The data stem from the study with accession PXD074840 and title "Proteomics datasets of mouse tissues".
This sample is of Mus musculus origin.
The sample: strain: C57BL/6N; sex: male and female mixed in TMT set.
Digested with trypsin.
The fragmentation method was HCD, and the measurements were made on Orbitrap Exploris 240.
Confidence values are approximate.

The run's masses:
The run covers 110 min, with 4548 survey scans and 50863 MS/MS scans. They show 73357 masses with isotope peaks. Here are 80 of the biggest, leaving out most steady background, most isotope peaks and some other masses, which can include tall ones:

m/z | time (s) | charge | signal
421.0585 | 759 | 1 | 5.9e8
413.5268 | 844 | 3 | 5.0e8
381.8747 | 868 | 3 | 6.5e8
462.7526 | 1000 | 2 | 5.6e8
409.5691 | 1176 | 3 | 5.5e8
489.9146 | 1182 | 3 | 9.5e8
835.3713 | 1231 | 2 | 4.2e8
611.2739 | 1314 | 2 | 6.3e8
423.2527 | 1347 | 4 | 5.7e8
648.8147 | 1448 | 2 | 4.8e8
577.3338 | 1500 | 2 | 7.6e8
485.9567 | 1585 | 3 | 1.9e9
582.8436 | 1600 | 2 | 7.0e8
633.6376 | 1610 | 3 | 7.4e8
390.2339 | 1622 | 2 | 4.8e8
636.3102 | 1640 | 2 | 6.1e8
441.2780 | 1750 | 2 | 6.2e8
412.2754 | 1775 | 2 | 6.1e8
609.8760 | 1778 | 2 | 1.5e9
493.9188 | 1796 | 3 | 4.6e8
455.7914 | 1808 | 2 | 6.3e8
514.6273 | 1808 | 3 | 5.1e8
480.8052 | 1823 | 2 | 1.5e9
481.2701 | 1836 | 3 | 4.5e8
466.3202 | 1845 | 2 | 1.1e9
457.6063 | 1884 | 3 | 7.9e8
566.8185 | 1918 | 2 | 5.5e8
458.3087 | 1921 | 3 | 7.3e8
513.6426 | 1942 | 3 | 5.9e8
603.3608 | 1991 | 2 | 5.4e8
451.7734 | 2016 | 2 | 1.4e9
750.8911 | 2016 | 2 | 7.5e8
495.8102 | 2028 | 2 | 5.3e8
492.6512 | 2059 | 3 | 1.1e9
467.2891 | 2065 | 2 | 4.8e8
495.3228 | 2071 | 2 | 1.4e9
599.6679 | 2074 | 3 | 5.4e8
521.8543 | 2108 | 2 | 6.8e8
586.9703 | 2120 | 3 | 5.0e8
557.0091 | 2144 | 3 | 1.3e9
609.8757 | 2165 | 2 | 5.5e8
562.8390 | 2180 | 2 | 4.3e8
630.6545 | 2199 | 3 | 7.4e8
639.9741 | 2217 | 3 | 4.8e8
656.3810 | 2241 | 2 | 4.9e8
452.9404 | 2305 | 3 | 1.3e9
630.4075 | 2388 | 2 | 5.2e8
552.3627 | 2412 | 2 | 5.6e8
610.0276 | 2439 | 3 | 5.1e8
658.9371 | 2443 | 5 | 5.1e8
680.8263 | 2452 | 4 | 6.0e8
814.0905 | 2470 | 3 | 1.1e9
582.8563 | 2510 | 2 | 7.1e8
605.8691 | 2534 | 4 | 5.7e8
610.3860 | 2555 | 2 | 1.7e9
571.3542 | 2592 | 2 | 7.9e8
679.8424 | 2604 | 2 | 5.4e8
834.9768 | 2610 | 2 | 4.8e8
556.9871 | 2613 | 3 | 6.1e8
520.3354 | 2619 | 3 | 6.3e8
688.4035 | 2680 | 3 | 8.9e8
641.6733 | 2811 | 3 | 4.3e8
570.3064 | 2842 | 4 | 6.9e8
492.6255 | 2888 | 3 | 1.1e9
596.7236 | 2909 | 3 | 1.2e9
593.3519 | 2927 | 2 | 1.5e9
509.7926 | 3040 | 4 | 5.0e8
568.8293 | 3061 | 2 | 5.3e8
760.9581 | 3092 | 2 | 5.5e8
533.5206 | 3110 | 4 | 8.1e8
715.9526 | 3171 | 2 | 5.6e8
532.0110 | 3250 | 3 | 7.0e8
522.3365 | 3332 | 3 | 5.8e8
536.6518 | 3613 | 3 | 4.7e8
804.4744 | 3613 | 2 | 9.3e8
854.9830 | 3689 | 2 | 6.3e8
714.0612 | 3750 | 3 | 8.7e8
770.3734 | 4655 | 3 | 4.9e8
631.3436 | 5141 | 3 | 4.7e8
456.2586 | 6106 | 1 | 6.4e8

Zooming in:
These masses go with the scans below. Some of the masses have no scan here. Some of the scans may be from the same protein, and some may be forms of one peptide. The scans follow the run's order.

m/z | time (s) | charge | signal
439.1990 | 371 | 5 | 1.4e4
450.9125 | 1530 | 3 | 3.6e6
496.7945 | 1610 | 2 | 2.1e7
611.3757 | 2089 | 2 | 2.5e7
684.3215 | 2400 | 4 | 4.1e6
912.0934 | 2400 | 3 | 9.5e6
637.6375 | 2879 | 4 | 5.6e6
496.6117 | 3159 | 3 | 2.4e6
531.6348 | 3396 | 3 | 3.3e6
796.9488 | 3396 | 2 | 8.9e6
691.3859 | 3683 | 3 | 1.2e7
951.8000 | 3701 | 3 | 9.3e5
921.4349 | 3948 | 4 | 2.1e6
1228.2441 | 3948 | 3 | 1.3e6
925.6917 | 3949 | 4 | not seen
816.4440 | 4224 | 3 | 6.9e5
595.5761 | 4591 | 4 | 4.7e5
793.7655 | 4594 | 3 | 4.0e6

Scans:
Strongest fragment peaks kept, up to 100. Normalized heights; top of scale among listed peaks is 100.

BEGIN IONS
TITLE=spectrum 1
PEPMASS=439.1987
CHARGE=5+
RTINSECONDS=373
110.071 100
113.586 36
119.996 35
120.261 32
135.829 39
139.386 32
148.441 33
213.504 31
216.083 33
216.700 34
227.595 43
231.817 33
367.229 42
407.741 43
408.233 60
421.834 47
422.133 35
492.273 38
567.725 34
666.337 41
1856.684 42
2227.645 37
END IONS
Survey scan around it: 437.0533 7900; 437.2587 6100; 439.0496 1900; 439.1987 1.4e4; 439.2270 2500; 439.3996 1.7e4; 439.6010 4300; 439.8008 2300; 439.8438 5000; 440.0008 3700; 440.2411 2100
Fragment matches: 666.337 y6, 367.229 b1 +(tmt)-H, 110.071 imm H
What it could be:
- (tmt)-HQC(cam)TC(cam)GNTNSHPEHAGR: about even
Protein: Histone deacetylase 4 (Hdac4, Q6NZM9), if the peptide is right

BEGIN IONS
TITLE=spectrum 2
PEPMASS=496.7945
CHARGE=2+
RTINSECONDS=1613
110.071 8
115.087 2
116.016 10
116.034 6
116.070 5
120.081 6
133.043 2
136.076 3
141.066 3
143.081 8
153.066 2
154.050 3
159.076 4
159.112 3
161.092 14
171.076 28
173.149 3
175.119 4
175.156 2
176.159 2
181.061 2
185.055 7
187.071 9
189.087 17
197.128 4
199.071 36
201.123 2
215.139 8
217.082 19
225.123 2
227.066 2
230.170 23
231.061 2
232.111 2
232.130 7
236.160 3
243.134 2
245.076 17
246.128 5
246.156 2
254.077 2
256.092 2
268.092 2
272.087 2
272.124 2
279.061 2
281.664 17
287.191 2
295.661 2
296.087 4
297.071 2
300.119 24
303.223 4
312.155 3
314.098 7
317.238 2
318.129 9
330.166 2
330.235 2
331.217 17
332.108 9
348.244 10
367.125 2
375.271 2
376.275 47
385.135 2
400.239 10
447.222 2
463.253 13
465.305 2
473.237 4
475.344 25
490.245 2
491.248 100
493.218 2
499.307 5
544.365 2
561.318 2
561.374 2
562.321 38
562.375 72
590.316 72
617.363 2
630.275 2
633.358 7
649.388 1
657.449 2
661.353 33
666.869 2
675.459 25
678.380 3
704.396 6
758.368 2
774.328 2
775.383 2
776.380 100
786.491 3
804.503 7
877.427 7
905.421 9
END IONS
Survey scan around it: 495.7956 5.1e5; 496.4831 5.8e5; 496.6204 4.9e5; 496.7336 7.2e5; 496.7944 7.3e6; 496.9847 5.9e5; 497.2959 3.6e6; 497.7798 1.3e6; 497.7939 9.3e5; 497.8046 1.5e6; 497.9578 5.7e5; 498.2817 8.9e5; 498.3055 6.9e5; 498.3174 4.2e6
Fragment matches: 376.275 y1 +K(tmt), 475.344 y2 +V, 562.375 y3 +S, 675.459 y4 +L, 804.503 y5 +E, 189.087 b2 +TS, 318.129 b3 +E, 544.365 y3-H2O, 657.449 y4-H2O, 786.491 y5-H2O, 171.076 b2-H2O, 300.119 b3-H2O, 161.092 a2, 312.155 internal SEL-H2O, 330.166 internal SEL, 230.170 cleaved tag
What it could be:
- TSELSVK(tmt): almost certain
Protein: Vitamin D-binding protein (Gc, P21614)

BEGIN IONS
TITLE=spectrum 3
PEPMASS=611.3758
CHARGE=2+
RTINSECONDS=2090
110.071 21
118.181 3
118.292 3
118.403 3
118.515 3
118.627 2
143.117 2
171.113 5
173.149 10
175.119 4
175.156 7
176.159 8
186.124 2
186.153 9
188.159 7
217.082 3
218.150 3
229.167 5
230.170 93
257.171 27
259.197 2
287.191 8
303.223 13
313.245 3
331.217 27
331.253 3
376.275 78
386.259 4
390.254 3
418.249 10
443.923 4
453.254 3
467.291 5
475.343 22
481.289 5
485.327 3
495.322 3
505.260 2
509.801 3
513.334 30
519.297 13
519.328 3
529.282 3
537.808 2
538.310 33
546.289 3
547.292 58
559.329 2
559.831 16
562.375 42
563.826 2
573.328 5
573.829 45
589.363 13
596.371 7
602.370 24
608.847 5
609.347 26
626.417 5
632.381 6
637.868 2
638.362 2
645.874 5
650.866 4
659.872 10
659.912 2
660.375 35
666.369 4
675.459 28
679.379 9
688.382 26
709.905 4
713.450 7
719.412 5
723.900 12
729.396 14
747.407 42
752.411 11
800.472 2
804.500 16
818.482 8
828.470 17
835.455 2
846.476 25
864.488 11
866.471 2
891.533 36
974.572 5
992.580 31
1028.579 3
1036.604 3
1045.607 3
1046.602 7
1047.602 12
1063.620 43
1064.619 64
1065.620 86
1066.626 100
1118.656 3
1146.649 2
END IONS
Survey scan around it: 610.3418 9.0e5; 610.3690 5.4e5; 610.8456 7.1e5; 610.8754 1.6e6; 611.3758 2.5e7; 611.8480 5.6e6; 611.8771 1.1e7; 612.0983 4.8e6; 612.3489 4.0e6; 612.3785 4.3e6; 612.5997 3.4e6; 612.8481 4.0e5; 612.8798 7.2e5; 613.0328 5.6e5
Compared with scan 2, this peptide measures about 229.16 Da heavier. Recurring here: scan 2's y1, y2, y3, y4 and y5. Moved by the same mass: that scan's b2 to 418.249, b3 to 547.292.
Fragment matches: 376.275 y1 +K(tmt), 475.343 y2 +V, 562.375 y3 +S, 675.459 y4 +L, 804.500 y5 +E, 891.533 y6 +S, 331.217 b1 +(tmt)-T, 418.249 b2 +S, 547.292 b3 +E, 660.375 b4 +L, 747.407 b5 +S, 846.476 b6 +V, 529.282 b3-H2O, 729.396 b5-H2O, 828.470 b6-H2O, 303.223 a1, 390.254 a2, 519.297 a3, 632.381 a4, 719.412 a5, 818.482 a6, 602.370 parent-H2O 2+, 230.170 cleaved tag
What it could be:
- (tmt)-TSELSVK(tmt): almost certain
Protein: Vitamin D-binding protein (Gc, P21614)

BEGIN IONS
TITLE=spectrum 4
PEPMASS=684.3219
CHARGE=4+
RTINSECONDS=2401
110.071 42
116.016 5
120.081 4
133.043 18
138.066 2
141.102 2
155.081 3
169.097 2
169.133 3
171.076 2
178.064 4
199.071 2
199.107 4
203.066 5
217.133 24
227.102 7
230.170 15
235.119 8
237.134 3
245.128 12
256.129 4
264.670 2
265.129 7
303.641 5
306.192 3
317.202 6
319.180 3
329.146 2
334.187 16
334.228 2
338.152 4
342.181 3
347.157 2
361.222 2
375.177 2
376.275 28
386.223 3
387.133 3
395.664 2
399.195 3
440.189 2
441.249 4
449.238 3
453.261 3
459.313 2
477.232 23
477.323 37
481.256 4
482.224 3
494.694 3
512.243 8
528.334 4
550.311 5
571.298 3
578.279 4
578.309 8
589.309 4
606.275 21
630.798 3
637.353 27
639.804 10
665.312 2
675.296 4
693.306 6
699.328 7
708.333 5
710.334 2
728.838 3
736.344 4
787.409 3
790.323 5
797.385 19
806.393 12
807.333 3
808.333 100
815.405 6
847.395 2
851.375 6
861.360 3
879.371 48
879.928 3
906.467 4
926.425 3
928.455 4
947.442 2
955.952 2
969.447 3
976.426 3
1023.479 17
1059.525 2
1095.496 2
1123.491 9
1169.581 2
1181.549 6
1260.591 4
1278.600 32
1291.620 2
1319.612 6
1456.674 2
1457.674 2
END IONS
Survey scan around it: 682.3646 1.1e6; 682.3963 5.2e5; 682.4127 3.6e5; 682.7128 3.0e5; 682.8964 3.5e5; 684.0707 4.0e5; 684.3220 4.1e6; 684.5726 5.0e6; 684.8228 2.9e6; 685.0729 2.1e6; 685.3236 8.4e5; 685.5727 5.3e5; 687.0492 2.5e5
Fragment matches: 376.275 y1 +K(tmt), 477.323 y2 +T, 637.353 y3 +C(cam), 319.180 y3 2+, 797.385 y4 +C(cam), 399.195 y4 2+, 926.425 y5 +E, 1023.479 y6 +P, 512.243 y6 2+, 1181.549 y8 +GT, 1278.600 y9 +P, 639.804 y9 2+, 708.333 y10 2+ +H, 806.393 y12 2+ +PV, 879.928 y13 2+ +F, 928.455 y14 2+ +P, 710.334 y17 3+ +SDA, 317.202 b1 +(tmt)-S, 477.232 b2 +C(cam), 606.275 b3 +E, 693.306 b4 +S, 808.333 b5 +D, 879.371 b6 +A, 976.426 b7 +P, 1123.491 b8 +F, 1319.612 b10 +PV, 1456.674 b11 +H, 728.838 b11 2+, 969.447 b16 2+, 459.313 y2-H2O, 1260.591 y9-H2O, 630.798 y9-H2O 2+, 699.328 y10-H2O 2+, 675.296 b4-H2O, 790.323 b5-H2O, 861.360 b6-H2O, 847.395 b14-H2O 2+, 449.238 a2, 578.279 a3, 665.312 a4, 851.375 a6, 1095.496 a8, 1291.620 a10, 141.102 internal AP-CO, 155.081 internal PG, 169.097 internal AP, 199.107 internal TP, 203.066 internal SD, 217.133 internal PF-CO, 227.102 internal PE, 235.119 internal HP, 237.134 internal VH, 245.128 internal PF, 256.129 internal PGT, 334.187 internal PVH, 342.181 internal PFP, 387.133 internal PEC(cam), 441.249 internal PFPV, 481.256 internal FPVH, 482.224 internal PGTPE, 578.309 internal PFPVH, 589.309 internal PVHPGT, 110.071 imm H, 120.081 imm F, 133.043 imm C(cam), 230.170 cleaved tag, 1457.674 b11 13C
What it could be:
- (tmt)-SC(cam)ESDAPFPVHPGTPEC(cam)C(cam)TK(tmt): almost certain
Protein: Vitamin D-binding protein (Gc, P21614)

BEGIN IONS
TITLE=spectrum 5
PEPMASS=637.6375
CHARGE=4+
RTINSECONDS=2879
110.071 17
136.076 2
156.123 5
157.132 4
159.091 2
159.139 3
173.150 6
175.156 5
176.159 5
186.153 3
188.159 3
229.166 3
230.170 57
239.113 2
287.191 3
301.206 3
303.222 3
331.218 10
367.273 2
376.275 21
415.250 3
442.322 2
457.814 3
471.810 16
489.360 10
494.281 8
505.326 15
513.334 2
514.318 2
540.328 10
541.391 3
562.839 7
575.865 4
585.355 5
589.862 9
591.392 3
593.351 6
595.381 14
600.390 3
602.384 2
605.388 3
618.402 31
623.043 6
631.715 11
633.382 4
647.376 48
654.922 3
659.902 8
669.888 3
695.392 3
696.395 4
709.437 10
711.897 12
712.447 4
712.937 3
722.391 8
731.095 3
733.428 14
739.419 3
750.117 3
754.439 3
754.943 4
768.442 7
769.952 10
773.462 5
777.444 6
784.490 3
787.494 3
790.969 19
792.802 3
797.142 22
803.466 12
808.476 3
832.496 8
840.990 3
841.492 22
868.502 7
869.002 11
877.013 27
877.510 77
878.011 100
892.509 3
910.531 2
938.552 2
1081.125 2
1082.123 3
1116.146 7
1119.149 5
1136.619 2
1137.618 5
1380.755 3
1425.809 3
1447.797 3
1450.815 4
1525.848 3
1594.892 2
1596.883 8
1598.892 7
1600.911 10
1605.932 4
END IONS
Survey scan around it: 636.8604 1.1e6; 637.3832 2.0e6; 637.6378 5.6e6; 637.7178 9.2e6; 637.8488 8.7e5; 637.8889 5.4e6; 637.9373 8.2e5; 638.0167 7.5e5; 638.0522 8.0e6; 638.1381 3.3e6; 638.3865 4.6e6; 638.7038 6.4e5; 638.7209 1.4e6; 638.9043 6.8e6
Fragment matches: 376.275 y1 +K(tmt), 367.273 y2 2+ +K(tmt), 505.326 y4 2+ +FE, 562.839 y5 2+ +D, 669.888 y7 2+ +VD, 754.943 y9 2+ +GL, 1605.932 y10 +P, 803.466 y10 2+, 301.206 b1 +(tmt)-A, 415.250 b2 +N, 514.318 b3 +V, 585.355 b4 +A, 471.810 b5 2+ +K(tmt), 605.388 b8 2+ +PGL, 654.922 b9 2+ +V, 769.952 b11 2+ +DD, 540.328 b7-NH3 2+, 633.382 parent-NH3 4+, 230.170 cleaved tag
What it could be:
- (tmt)-ANVAK(tmt)PGLVDDFEK(tmt)K(tmt): highly likely
Protein: ATP synthase peripheral stalk subunit d, mitochondrial (Atp5pd, Q9DCX2)
Probable co-eluting peptide: (tmt)-TYVEK(tmt)VDELK(tmt) [z=3] - 489.360 y2, 494.281 b2, 593.351 b3, 618.402 y3, 722.391 b4, 733.428 y4, 832.496 y5

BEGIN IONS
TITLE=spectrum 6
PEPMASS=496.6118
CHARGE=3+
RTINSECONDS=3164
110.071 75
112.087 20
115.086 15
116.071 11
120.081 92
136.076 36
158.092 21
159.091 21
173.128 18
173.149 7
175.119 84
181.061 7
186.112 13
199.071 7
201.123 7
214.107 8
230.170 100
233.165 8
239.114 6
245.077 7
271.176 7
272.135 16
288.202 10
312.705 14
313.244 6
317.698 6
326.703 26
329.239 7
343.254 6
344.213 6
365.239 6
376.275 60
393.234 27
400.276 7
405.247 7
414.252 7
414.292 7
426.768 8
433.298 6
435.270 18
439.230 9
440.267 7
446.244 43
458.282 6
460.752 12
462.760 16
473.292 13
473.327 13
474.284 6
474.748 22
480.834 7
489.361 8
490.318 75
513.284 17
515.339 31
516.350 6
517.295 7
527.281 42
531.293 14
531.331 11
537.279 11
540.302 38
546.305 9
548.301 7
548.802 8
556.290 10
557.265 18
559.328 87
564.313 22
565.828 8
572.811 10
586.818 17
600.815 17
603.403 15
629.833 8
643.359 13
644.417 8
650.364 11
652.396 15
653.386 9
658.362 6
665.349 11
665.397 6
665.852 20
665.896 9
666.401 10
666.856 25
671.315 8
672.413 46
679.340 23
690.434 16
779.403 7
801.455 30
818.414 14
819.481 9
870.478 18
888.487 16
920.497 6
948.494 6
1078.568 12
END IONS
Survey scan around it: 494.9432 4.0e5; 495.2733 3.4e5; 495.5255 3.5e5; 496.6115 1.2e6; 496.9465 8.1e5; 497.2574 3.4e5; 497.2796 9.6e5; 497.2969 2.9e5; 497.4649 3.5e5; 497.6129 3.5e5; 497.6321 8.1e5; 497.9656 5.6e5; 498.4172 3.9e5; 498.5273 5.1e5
Fragment matches: 175.119 y1 +R, 288.202 y2 +L, 435.270 y3 +F, 564.313 y4 +E, 679.340 y5 +D, 548.301 y8 2+ +FIR, 393.234 b1 +(tmt)-Y, 540.302 b2 +F, 653.386 b3 +I, 405.247 b4 2+ +R, 462.760 b5 2+ +D, 527.281 b6 2+ +E, 600.815 b7 2+ +F, 158.092 y1-NH3, 271.176 y2-NH3, 546.305 y4-H2O, 818.414 y6-NH3, 1078.568 y8-NH3, 365.239 a1, 112.087 imm R-NH3, 120.081 imm F, 136.076 imm Y, 230.170 cleaved tag, 548.802 y8 2+ 13C
What it could be:
- (tmt)-YFIRDEFLR: almost certain
Protein: Guanine nucleotide-binding protein G(s) subunit alpha isoforms XLas (Gnas, Q6R0H7)

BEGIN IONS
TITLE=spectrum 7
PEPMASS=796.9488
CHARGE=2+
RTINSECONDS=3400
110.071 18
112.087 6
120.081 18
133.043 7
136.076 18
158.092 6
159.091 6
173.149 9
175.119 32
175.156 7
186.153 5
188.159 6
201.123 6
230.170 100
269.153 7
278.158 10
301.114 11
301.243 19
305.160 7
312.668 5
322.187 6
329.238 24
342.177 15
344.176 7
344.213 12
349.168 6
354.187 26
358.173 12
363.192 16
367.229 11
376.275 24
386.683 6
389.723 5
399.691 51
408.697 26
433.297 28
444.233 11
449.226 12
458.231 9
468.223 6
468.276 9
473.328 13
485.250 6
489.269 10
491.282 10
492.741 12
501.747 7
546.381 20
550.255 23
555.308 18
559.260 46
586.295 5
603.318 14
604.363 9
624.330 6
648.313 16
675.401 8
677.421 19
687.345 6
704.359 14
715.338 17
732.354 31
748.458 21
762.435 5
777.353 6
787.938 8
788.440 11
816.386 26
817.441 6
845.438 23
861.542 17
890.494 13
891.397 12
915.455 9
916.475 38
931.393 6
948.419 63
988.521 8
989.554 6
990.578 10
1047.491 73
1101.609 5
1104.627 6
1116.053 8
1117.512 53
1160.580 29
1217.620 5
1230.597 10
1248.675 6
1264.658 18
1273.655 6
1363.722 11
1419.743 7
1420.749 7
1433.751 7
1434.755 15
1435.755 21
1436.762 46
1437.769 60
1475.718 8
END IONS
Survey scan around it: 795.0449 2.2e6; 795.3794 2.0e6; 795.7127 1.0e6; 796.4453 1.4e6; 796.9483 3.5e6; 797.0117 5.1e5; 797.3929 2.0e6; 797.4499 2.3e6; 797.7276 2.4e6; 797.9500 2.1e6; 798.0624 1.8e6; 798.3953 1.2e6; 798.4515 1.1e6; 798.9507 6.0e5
Fragment matches: 376.275 y1 +K(tmt), 433.297 y2 +G, 546.381 y3 +L, 677.421 y4 +M, 748.458 y5 +A, 861.542 y6 +L, 990.578 y7 +E, 1104.627 y8 +N, 1264.658 y9 +C(cam), 329.238 b1 +(tmt)-V, 489.269 b2 +C(cam), 732.354 b4 +NE, 845.438 b5 +L, 916.475 b6 +A, 1217.620 b9 +MLG, 301.243 a1, 704.359 a4, 817.441 a5, 787.938 parent-H2O 2+, 788.440 parent-NH3 2+, 133.043 imm C(cam), 230.170 cleaved tag
What it could be:
- (tmt)-VC(cam)NELAMLGK(tmt): almost certain
Protein: Vitamin D-binding protein (Gc, P21614)

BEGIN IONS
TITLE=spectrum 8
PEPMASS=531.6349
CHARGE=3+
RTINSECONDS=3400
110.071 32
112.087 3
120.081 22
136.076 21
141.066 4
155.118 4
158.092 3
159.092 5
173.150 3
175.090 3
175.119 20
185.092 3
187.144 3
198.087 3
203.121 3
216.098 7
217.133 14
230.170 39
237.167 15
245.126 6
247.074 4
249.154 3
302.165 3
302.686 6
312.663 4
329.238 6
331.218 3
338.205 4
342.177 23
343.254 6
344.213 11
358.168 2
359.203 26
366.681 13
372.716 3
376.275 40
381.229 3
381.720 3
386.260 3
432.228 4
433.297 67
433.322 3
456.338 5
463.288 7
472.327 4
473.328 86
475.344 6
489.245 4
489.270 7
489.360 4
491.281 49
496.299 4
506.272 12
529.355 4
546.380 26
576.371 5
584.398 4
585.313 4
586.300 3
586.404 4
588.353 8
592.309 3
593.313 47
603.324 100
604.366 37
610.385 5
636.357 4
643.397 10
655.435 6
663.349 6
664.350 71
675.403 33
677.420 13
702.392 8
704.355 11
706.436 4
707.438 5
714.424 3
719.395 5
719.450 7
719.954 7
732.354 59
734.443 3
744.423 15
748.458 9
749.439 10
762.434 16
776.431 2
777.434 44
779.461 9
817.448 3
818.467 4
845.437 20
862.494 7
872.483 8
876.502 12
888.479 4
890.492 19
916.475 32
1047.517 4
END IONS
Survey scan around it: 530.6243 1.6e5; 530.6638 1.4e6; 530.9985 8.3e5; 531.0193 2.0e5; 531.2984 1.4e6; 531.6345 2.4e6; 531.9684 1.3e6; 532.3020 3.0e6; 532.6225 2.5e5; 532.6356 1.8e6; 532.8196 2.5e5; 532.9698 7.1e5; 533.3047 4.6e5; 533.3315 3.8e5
Same neutral mass as scan 7, at another charge and at about the same time. The peaks in common include scan 7's b4, b5, b6, y1, y2, y3, y4 and y5.
Fragment matches: 376.275 y1 +K(tmt), 433.297 y2 +G, 546.380 y3 +L, 677.420 y4 +M, 748.458 y5 +A, 329.238 b1 +(tmt)-V, 489.270 b2 +C(cam), 732.354 b4 +NE, 845.437 b5 +L, 916.475 b6 +A, 1047.517 b7 +M, 529.355 y3-NH3, 704.355 a4, 817.448 a5, 888.479 a6, 230.170 cleaved tag
What it could be:
- (tmt)-VC(cam)NELAMLGK(tmt): almost certain
Protein: Vitamin D-binding protein (Gc, P21614)
Probable co-eluting peptide: (tmt)-NFLASQVPFPSR [z=3] - 175.119 y1, 359.203 y3, 491.281 b2, 506.272 y4, 603.324 y5, 604.366 b3, 675.403 b4, 702.392 y6, 762.434 b5, 890.492 b6

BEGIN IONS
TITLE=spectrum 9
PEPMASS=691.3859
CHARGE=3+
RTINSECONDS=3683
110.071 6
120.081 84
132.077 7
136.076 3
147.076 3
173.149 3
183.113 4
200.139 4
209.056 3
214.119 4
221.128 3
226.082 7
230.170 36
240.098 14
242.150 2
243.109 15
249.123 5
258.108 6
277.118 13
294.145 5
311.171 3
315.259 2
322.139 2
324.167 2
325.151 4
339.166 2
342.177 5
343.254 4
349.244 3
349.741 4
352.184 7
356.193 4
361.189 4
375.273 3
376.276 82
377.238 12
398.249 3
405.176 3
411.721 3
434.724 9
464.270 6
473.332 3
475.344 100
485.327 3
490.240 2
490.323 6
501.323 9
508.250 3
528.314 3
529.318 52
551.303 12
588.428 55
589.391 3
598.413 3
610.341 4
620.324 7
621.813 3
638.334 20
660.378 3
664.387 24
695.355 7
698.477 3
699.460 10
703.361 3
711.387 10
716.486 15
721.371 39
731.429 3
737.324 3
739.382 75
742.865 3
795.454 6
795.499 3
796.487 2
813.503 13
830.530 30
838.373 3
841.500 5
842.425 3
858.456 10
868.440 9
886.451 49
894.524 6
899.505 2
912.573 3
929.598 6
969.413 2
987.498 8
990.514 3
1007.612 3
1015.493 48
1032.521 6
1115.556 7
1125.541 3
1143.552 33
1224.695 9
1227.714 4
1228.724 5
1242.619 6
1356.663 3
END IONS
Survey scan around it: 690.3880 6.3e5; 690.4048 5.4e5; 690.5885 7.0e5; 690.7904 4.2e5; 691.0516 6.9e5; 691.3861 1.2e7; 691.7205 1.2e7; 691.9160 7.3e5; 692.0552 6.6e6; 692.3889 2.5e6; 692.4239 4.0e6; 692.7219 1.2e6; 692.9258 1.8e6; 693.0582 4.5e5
Fragment matches: 376.276 y1 +K(tmt), 475.344 y2 +V, 588.428 y3 +L, 716.486 y4 +Q, 830.530 y5 +N, 929.598 y6 +V, 377.238 b1 +(tmt)-F, 464.270 b2 +S, 551.303 b3 +S, 638.334 b4 +S, 739.382 b5 +T, 886.451 b6 +F, 1015.493 b7 +E, 1143.552 b8 +Q, 1242.619 b9 +V, 1356.663 b10 +N, 698.477 y4-H2O, 699.460 y4-NH3, 813.503 y5-NH3, 912.573 y6-NH3, 620.324 b4-H2O, 721.371 b5-H2O, 868.440 b6-H2O, 1125.541 b8-H2O, 349.244 a1, 610.341 a4, 711.387 a5, 858.456 a6, 987.498 a7, 1115.556 a8, 214.119 internal VN, 221.128 internal TF-CO, 240.098 internal EQ-H2O, 242.150 internal QL, 243.109 internal NQ, 249.123 internal TF, 258.108 internal EQ, 277.118 internal FE, 342.177 internal QVN, 356.193 internal NQL, 405.176 internal FEQ, 120.081 imm F, 230.170 cleaved tag
What it could be:
- (tmt)-FSSSTFEQVNQLVK(tmt): almost certain
Protein: Vitamin D-binding protein (Gc, P21614)

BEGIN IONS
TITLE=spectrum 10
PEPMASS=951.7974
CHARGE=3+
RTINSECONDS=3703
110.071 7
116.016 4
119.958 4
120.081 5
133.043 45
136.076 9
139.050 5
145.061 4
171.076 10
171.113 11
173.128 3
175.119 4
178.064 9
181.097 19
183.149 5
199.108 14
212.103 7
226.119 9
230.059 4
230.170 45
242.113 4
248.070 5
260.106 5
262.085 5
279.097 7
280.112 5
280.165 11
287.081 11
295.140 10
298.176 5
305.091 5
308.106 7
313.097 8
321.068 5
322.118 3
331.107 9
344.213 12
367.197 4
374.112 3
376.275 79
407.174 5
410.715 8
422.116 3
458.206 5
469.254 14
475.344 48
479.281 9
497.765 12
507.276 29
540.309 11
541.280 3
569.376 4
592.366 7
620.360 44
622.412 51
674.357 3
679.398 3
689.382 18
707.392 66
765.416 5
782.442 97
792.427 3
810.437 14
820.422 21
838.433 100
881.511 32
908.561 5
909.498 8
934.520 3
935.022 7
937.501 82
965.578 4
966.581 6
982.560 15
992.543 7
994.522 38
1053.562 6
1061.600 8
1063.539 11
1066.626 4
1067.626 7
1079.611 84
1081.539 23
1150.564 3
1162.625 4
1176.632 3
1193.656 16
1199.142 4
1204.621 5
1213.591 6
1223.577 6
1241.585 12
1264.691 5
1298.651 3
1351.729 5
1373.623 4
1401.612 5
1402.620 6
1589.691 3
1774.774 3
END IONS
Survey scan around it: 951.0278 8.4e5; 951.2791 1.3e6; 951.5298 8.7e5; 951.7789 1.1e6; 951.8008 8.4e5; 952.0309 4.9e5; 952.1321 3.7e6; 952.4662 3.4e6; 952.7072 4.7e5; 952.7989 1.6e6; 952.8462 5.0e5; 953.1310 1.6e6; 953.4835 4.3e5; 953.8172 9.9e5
Fragment matches: 376.275 y1 +K(tmt), 475.344 y2 +V, 622.412 y3 +F, 782.442 y4 +C(cam), 881.511 y5 +V, 982.560 y6 +T, 1079.611 y7 +P, 540.309 y7 2+, 1193.656 y8 +N, 1264.691 y9 +A, 1351.729 y10 +S, 344.213 b1 +(tmt)-N, 507.276 b2 +Y, 620.360 b3 +L, 707.392 b4 +S, 838.433 b5 +M, 937.501 b6 +V, 994.522 b7 +G, 1241.585 b9 +SC(cam), 1401.612 b10 +C(cam), 1589.691 b12 +TS, 1774.774 b14 +AN, 765.416 y4-NH3, 1061.600 y7-H2O, 1176.632 y8-NH3, 689.382 b4-H2O, 820.422 b5-H2O, 1063.539 b8-H2O, 1223.577 b9-H2O, 479.281 a2, 592.366 a3, 679.398 a4, 810.437 a5, 1213.591 a9, 1373.623 a10, 145.061 internal GS, 171.113 internal PT-CO, 181.097 internal PT-H2O, 199.108 internal PT, 212.103 internal NP, 230.059 internal SC(cam)-H2O, 248.070 internal SC(cam), 260.106 internal VC(cam), 262.085 internal C(cam)T, 280.112 internal C(cam)F-CO, 280.165 internal PTV-H2O, 287.081 internal GSC(cam)-H2O, 298.176 internal PTV, 305.091 internal GSC(cam), 308.106 internal C(cam)F, 321.068 internal C(cam)C(cam), 407.174 internal VC(cam)F, 422.116 internal C(cam)C(cam)T, 458.206 internal PTVC(cam), 120.081 imm F, 133.043 imm C(cam), 136.076 imm Y, 230.170 cleaved tag, 1402.620 b10 13C
What it could be:
- (tmt)-NYLSMVGSC(cam)C(cam)TSANPTVC(cam)FVK(tmt): almost certain
Protein: Vitamin D-binding protein (Gc, P21614)

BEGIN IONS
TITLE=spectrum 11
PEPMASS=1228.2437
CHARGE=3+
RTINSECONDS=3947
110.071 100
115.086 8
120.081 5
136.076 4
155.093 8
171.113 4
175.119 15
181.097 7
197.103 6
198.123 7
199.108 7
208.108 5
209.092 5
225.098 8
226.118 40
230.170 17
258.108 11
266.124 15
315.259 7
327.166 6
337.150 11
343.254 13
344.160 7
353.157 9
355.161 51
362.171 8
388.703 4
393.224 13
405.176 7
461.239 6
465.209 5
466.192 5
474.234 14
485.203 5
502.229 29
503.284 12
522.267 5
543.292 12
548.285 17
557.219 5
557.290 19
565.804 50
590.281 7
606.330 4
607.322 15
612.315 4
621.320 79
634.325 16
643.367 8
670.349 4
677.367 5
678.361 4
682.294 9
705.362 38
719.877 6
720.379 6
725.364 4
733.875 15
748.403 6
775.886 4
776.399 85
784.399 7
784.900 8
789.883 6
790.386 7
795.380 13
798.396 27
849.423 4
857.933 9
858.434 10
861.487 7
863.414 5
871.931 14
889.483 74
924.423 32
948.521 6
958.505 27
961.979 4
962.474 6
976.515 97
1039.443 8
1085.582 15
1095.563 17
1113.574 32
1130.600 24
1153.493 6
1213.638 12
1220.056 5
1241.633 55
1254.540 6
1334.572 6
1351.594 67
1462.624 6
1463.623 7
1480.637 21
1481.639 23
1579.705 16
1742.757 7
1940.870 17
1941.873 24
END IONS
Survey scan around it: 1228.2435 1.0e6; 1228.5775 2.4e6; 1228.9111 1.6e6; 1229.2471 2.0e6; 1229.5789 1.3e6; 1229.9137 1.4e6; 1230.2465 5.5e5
Fragment matches: 175.119 y1 +R, 393.224 y3 +AF, 522.267 y4 +E, 682.294 y5 +C(cam), 795.380 y6 +I, 924.423 y7 +E, 1039.443 y8 +D, 1153.493 y9 +N, 1254.540 y10 +T, 1351.594 y11 +P, 1480.637 y12 +E, 1579.705 y13 +V, 1742.757 y14 +Y, 1940.870 y16 +PT, 343.254 b1 +(tmt)-L, 503.284 b2 +C(cam), 634.325 b3 +M, 705.362 b4 +A, 776.399 b5 +A, 889.483 b6 +L, 976.515 b7 +S, 1113.574 b8 +H, 557.290 b8 2+, 1241.633 b9 +Q, 621.320 b9 2+, 733.875 b11 2+ +PQ, 798.396 b12 2+ +E, 871.931 b13 2+ +F, 1334.572 y11-NH3, 1462.624 y12-H2O, 958.505 b7-H2O, 1095.563 b8-H2O, 548.285 b8-H2O 2+, 612.315 b9-H2O 2+, 725.364 b11-NH3 2+, 789.883 b12-NH3 2+, 863.414 b13-NH3 2+, 961.979 b15-H2O 2+, 962.474 b15-NH3 2+, 315.259 a1, 606.330 a3, 677.367 a4, 748.403 a5, 861.487 a6, 948.521 a7, 1085.582 a8, 1213.638 a9, 171.113 internal PT-CO, 181.097 internal PT-H2O, 197.103 internal SH-CO, 198.123 internal QP-CO, 199.108 internal PT, 225.098 internal SH, 226.118 internal QP, 258.108 internal QE, 266.124 internal HQ, 337.150 internal PQE-H2O, 344.160 internal PTY-H2O, 353.157 internal SHQ, 355.161 internal PQE, 362.171 internal PTY, 405.176 internal QEF, 461.239 internal PTYV, 502.229 internal PQEF, 557.219 internal PTNDE, 590.281 internal PTYVE, 110.071 imm H, 120.081 imm F, 136.076 imm Y, 230.170 cleaved tag, 790.386 b12-NH3 2+ 13C, 1463.623 y12-H2O 13C, 1481.639 y12 13C, 1941.873 y16 13C
What it could be:
- (tmt)-LC(cam)MAALSHQPQEFPTYVEPTNDEIC(cam)EAFR: almost certain
Protein: Vitamin D-binding protein (Gc, P21614)

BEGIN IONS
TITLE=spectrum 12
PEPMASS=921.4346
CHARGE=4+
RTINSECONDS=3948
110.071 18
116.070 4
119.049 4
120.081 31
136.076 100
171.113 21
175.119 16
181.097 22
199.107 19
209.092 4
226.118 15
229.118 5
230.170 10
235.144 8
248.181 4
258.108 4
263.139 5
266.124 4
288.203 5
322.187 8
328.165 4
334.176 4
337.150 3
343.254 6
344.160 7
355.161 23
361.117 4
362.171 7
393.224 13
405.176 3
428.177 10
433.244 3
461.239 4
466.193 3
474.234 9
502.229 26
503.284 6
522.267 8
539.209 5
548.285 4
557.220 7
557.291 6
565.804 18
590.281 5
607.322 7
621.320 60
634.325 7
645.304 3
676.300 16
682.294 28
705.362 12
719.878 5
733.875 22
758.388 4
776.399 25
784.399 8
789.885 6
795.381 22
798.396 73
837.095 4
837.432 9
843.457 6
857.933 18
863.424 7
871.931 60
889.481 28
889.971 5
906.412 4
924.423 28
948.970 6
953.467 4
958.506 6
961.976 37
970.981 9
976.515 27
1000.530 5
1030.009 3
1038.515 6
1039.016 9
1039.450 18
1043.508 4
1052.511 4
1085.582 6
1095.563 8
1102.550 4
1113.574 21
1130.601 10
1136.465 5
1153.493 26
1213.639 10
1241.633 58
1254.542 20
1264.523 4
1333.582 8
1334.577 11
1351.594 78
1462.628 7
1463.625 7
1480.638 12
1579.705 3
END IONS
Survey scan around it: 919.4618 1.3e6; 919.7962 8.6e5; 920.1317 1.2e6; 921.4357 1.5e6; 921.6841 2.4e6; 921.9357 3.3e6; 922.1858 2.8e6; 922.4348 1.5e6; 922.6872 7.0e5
The same neutral mass as scan 11, in a different charge state and at about the same time. The peaks in common include that scan's y6, y7, y8, y9, y10, y11, y12 and y13.
Fragment matches: 175.119 y1 +R, 322.187 y2 +F, 393.224 y3 +A, 522.267 y4 +E, 682.294 y5 +C(cam), 795.381 y6 +I, 924.423 y7 +E, 1039.450 y8 +D, 1153.493 y9 +N, 1254.542 y10 +T, 1351.594 y11 +P, 676.300 y11 2+, 1480.638 y12 +E, 1579.705 y13 +V, 343.254 b1 +(tmt)-L, 503.284 b2 +C(cam), 634.325 b3 +M, 705.362 b4 +A, 776.399 b5 +A, 889.481 b6 +L, 976.515 b7 +S, 1113.574 b8 +H, 557.291 b8 2+, 1241.633 b9 +Q, 621.320 b9 2+, 733.875 b11 2+ +PQ, 798.396 b12 2+ +E, 871.931 b13 2+ +F, 970.981 b15 2+ +PT, 1052.511 b16 2+ +Y, 906.412 y7-H2O, 1136.465 y9-NH3, 1333.582 y11-H2O, 1334.577 y11-NH3, 1462.628 y12-H2O, 758.388 b5-H2O, 958.506 b7-H2O, 1095.563 b8-H2O, 548.285 b8-H2O 2+, 789.885 b12-NH3 2+, 863.424 b13-NH3 2+, 961.976 b15-H2O 2+, 1043.508 b16-H2O 2+, 1085.582 a8, 1213.639 a9, 171.113 internal PT-CO, 181.097 internal PT-H2O, 199.107 internal PT, 226.118 internal QP, 229.118 internal VE, 235.144 internal YV-CO, 258.108 internal QE, 263.139 internal YV, 266.124 internal HQ, 337.150 internal PQE-H2O, 344.160 internal PTY-H2O, 355.161 internal PQE, 361.117 internal C(cam)EA, 362.171 internal PTY, 405.176 internal QEF, 428.177 internal PTND, 461.239 internal PTYV, 502.229 internal PQEF, 557.220 internal PTNDE, 590.281 internal PTYVE, 110.071 imm H, 120.081 imm F, 136.076 imm Y, 230.170 cleaved tag, 1463.625 y12-H2O 13C
What it could be:
- (tmt)-LC(cam)MAALSHQPQEFPTYVEPTNDEIC(cam)EAFR: almost certain
Protein: Vitamin D-binding protein (Gc, P21614)

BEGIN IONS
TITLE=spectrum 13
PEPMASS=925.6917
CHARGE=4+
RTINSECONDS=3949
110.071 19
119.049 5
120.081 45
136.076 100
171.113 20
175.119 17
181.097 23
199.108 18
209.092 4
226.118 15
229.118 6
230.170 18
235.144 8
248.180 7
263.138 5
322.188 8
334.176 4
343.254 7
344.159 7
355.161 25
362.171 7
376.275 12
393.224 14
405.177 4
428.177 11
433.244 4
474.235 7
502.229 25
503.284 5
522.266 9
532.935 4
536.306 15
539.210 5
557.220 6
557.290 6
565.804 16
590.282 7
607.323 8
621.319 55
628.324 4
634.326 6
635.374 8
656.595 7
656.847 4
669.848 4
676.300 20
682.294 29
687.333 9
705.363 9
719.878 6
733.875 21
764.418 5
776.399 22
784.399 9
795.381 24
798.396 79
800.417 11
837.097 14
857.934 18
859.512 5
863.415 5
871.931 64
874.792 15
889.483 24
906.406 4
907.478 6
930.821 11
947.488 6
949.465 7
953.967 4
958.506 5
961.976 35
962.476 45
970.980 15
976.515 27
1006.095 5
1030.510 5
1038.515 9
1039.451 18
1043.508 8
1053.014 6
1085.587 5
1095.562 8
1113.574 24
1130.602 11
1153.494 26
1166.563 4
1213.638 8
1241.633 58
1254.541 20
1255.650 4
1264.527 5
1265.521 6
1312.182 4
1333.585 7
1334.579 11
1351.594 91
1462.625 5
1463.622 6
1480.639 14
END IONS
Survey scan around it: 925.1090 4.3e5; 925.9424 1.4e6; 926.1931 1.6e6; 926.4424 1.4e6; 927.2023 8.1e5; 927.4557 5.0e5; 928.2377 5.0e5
Fragment matches: 175.119 y1 +R, 322.188 y2 +F, 393.224 y3 +A, 522.266 y4 +E, 682.294 y5 +C(cam), 795.381 y6 +I, 1039.451 y8 +DE, 1153.494 y9 +N, 1254.541 y10 +T, 1351.594 y11 +P, 676.300 y11 2+, 1480.639 y12 +E, 343.254 b1 +(tmt)-L, 503.284 b2 +C(cam), 634.326 b3 +M, 705.363 b4 +A, 776.399 b5 +A, 889.483 b6 +L, 976.515 b7 +S, 1113.574 b8 +H, 557.290 b8 2+, 1241.633 b9 +Q, 621.319 b9 2+, 669.848 b10 2+ +P, 733.875 b11 2+ +Q, 798.396 b12 2+ +E, 871.931 b13 2+ +F, 906.406 y7-H2O, 1333.585 y11-H2O, 1334.579 y11-NH3, 1462.625 y12-H2O, 1463.622 y12-NH3, 958.506 b7-H2O, 1095.562 b8-H2O, 863.415 b13-NH3 2+, 1213.638 a9, 171.113 internal PT-CO, 181.097 internal PT-H2O, 199.108 internal PT, 226.118 internal QP, 229.118 internal VE, 235.144 internal YV-CO, 263.138 internal YV, 344.159 internal FP(ox)T-H2O, 355.161 internal PQE, 362.171 internal FP(ox)T, 405.177 internal QEF, 428.177 internal PTND, 502.229 internal PQEF, 557.220 internal PTNDE, 110.071 imm H, 120.081 imm F, 136.076 imm Y, 230.170 cleaved tag
What it could be:
- (tmt)-LC(cam)MAALSHQPQEFP(ox)TYVEPTNDEIC(cam)EAFR picked at isotope +1: highly likely
Protein: Vitamin D-binding protein (Gc, P21614)

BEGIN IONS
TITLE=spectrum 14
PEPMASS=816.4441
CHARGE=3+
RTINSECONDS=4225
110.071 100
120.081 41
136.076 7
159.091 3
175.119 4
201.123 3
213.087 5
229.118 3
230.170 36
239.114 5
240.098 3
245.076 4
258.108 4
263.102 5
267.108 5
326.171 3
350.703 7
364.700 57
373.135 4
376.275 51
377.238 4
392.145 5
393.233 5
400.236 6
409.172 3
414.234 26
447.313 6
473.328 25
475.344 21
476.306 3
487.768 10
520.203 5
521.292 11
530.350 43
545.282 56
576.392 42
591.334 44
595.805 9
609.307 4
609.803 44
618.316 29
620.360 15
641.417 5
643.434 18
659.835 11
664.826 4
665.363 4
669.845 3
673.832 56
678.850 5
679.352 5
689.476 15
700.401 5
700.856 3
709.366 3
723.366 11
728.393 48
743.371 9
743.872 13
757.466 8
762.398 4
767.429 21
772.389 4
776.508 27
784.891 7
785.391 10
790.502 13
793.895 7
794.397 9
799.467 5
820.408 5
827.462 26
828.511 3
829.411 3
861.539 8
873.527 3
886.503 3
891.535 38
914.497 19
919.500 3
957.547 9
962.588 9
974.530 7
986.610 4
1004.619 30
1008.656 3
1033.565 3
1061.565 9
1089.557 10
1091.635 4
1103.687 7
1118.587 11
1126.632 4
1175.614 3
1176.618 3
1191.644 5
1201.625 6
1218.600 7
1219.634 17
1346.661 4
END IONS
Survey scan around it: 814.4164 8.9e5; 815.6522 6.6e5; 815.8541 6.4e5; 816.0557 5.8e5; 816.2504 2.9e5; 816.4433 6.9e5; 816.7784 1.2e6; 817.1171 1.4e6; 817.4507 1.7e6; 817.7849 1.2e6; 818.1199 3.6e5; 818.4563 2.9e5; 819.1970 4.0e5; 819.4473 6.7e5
Fragment matches: 376.275 y1 +K(tmt), 473.328 y2 +P, 530.350 y3 +G, 643.434 y4 +L, 790.502 y5 +F, 861.539 y6 +A, 962.588 y7 +T, 1091.635 y8 +E, 393.233 b1 +(tmt)-Y, 521.292 b2 +Q, 620.360 b3 +V, 767.429 b4 +F, 914.497 b5 +F, 1061.565 b6 +F, 1118.587 b7 +G, 1219.634 b8 +T, 678.850 b9 2+ +H, 743.371 b10 2+ +E, 793.895 b11 2+ +T, 829.411 b12 2+ +A, 1201.625 b8-H2O, 669.845 b9-H2O 2+, 784.891 b11-H2O 2+, 820.408 b12-H2O 2+, 886.503 a5, 1033.565 a6, 1191.644 a8, 110.071 imm H, 120.081 imm F, 136.076 imm Y, 230.170 cleaved tag, 679.352 b9 2+ 13C, 743.872 b10 2+ 13C, 785.391 b11-H2O 2+ 13C, 794.397 b11 2+ 13C
What it could be:
- (tmt)-YQVFFFGTHETAFLGPK(tmt): almost certain
Protein: Hepatoma-derived growth factor (Hdgf, P51859)

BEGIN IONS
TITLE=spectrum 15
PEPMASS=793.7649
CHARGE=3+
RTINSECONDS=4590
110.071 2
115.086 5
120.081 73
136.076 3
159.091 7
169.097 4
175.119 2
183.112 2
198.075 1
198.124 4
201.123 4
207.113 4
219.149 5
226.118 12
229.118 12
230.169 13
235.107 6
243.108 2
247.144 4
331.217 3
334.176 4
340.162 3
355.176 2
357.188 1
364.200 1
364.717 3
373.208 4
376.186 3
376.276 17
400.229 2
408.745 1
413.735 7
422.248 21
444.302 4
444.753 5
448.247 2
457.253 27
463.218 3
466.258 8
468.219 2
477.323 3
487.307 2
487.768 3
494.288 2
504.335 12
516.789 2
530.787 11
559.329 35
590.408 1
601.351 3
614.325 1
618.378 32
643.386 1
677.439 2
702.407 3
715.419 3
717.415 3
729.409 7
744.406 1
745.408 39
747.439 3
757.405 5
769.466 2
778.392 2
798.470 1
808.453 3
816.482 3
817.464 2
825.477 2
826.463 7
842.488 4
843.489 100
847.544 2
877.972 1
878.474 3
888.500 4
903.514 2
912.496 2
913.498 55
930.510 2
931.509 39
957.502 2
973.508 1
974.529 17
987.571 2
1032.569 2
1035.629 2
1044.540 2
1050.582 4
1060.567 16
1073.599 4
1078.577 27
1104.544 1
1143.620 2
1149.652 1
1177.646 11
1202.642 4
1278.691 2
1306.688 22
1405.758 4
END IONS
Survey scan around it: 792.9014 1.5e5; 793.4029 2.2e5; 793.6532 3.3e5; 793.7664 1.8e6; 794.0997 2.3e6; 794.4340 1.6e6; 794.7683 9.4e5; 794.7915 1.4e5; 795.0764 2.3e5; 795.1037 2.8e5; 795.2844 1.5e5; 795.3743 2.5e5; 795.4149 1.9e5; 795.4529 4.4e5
Fragment matches: 376.276 y1 +K(tmt), 504.335 y2 +Q, 618.378 y3 +N, 843.489 y5 +PQ, 422.248 y5 2+, 974.529 y6 +M, 487.768 y6 2+, 1073.599 y7 +V, 1202.642 y8 +E, 331.217 b1 +(tmt)-T, 444.302 b2 +I, 559.329 b3 +D, 745.408 b4 +W, 931.509 b6 +VS, 1078.577 b7 +F, 1177.646 b8 +V, 1306.688 b9 +E, 1405.758 b10 +V, 487.307 y2-NH3, 601.351 y3-NH3, 729.409 y4-NH3, 413.735 y5-NH3 2+, 957.502 y6-NH3, 826.463 b5-H2O, 913.498 b6-H2O, 1060.567 b7-H2O, 717.415 a4, 903.514 a6, 1050.582 a7, 1149.652 a8, 1278.691 a9, 198.124 internal PQ-CO, 201.123 internal ID-CO, 207.113 internal SF-CO, 219.149 internal FV-CO, 226.118 internal PQ, 229.118 internal ID, 235.107 internal SF, 243.108 internal QN, 247.144 internal FV, 334.176 internal VSF, 340.162 internal PQN, 376.186 internal FVE, 463.218 internal SFVE, 468.219 internal PQNQ, 120.081 imm F, 159.091 imm W, 230.169 cleaved tag
What it could be:
- (tmt)-TIDWVSFVEVMPQNQK(tmt): almost certain
Protein: ATP synthase peripheral stalk subunit d, mitochondrial (Atp5pd, Q9DCX2)
Probable co-eluting peptide: (tmt)-ATTLSNAVSSLASTGLSLTK(tmt) [z=3] - 477.323 y2, 590.408 y3, 677.439 y4, 817.464 b6, 847.544 y6, 888.500 b7, 987.571 b8, 1035.629 y8

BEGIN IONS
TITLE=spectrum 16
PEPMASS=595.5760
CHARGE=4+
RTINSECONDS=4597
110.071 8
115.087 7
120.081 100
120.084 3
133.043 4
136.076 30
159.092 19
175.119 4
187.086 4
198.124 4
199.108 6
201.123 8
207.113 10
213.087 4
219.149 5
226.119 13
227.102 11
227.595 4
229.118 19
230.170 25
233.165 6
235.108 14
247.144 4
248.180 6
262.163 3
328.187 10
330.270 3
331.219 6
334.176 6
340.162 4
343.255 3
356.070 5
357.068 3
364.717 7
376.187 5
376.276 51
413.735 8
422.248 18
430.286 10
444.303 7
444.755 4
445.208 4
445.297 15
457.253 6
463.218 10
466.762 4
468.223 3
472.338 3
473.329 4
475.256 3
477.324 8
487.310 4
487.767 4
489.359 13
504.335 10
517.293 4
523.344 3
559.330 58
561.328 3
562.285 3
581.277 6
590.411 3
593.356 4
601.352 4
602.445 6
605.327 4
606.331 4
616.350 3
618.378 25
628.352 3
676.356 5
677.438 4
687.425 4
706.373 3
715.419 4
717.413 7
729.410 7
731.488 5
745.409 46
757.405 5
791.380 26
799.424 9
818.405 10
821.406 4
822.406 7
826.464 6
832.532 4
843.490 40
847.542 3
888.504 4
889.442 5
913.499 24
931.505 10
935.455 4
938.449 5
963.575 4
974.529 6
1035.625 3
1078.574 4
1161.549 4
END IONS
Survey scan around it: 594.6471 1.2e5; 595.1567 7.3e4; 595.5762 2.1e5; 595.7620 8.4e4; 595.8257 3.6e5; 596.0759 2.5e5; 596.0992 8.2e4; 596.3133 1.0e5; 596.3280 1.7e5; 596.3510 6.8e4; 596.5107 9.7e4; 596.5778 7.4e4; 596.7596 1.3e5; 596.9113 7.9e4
Same neutral mass as scan 15, at another charge and at about the same time. Shared peaks include that scan's b7, y1, y2, y3, y5, y5 2+, y6 and y6 2+.
Fragment matches: 376.276 y1 +K(tmt), 504.335 y2 +Q, 618.378 y3 +N, 843.490 y5 +PQ, 422.248 y5 2+, 974.529 y6 +M, 487.767 y6 2+, 331.219 b1 +(tmt)-T, 444.303 b2 +I, 559.330 b3 +D, 745.409 b4 +W, 931.505 b6 +VS, 1078.574 b7 +F, 487.310 y2-NH3, 601.352 y3-NH3, 729.410 y4-NH3, 413.735 y5-NH3 2+, 826.464 b5-H2O, 913.499 b6-H2O, 717.413 a4, 198.124 internal PQ-CO, 201.123 internal ID-CO, 207.113 internal SF-CO, 219.149 internal FV-CO, 226.119 internal PQ, 229.118 internal ID, 235.108 internal SF, 247.144 internal FV, 328.187 internal VEV, 334.176 internal VSF, 340.162 internal PQN, 376.187 internal FVE, 463.218 internal SFVE, 468.223 internal PQNQ, 475.256 internal FVEV, 120.081 imm F, 159.092 imm W, 230.170 cleaved tag
What it could be:
- (tmt)-TIDWVSFVEVMPQNQK(tmt): almost certain
Protein: ATP synthase peripheral stalk subunit d, mitochondrial (Atp5pd, Q9DCX2)

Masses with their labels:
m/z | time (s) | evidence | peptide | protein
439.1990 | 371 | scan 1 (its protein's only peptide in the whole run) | (tmt)-HQC(cam)TC(cam)GNTNSHPEHAGR (uncertain) | Hdac4, if the peptide is right (rests on one peptide)
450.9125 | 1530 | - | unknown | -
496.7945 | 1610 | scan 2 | TSELSVK(tmt) | Gc
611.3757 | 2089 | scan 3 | (tmt)-TSELSVK(tmt) | Gc
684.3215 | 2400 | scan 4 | (tmt)-SC(cam)ESDAPFPVHPGTPEC(cam)C(cam)TK(tmt) | Gc
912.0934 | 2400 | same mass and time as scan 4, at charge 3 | (tmt)-SC(cam)ESDAPFPVHPGTPEC(cam)C(cam)TK(tmt) | Gc
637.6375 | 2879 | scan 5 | (tmt)-ANVAK(tmt)PGLVDDFEK(tmt)K(tmt) | Atp5pd
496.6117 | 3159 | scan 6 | (tmt)-YFIRDEFLR | Gnas
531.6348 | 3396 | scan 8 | (tmt)-VC(cam)NELAMLGK(tmt) | Gc
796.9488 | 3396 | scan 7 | (tmt)-VC(cam)NELAMLGK(tmt) | Gc
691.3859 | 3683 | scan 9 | (tmt)-FSSSTFEQVNQLVK(tmt) | Gc
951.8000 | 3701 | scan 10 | (tmt)-NYLSMVGSC(cam)C(cam)TSANPTVC(cam)FVK(tmt) | Gc
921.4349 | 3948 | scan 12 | (tmt)-LC(cam)MAALSHQPQEFPTYVEPTNDEIC(cam)EAFR | Gc
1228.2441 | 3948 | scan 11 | (tmt)-LC(cam)MAALSHQPQEFPTYVEPTNDEIC(cam)EAFR | Gc
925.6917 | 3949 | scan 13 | (tmt)-LC(cam)MAALSHQPQEFP(ox)TYVEPTNDEIC(cam)EAFR picked at isotope +1 | Gc
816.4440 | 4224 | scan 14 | (tmt)-YQVFFFGTHETAFLGPK(tmt) | Hdgf
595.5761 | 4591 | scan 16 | (tmt)-TIDWVSFVEVMPQNQK(tmt) | Atp5pd
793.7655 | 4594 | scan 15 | (tmt)-TIDWVSFVEVMPQNQK(tmt) | Atp5pd

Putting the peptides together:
- Scans 2, 3, 4, 7, 8, 9, 10, 11, 12 and 13: 6 peptides of Vitamin D-binding protein (Gc, P21614). These scans cover residues 28-37, 52-65, 88-114, 121-149 and 181-201 of its 476 residues.
- Scans 5, 15 and 16: 2 peptides of ATP synthase peripheral stalk subunit d, mitochondrial (Atp5pd, Q9DCX2). These scans cover residues 10-25 and 59-73 of its 161 residues.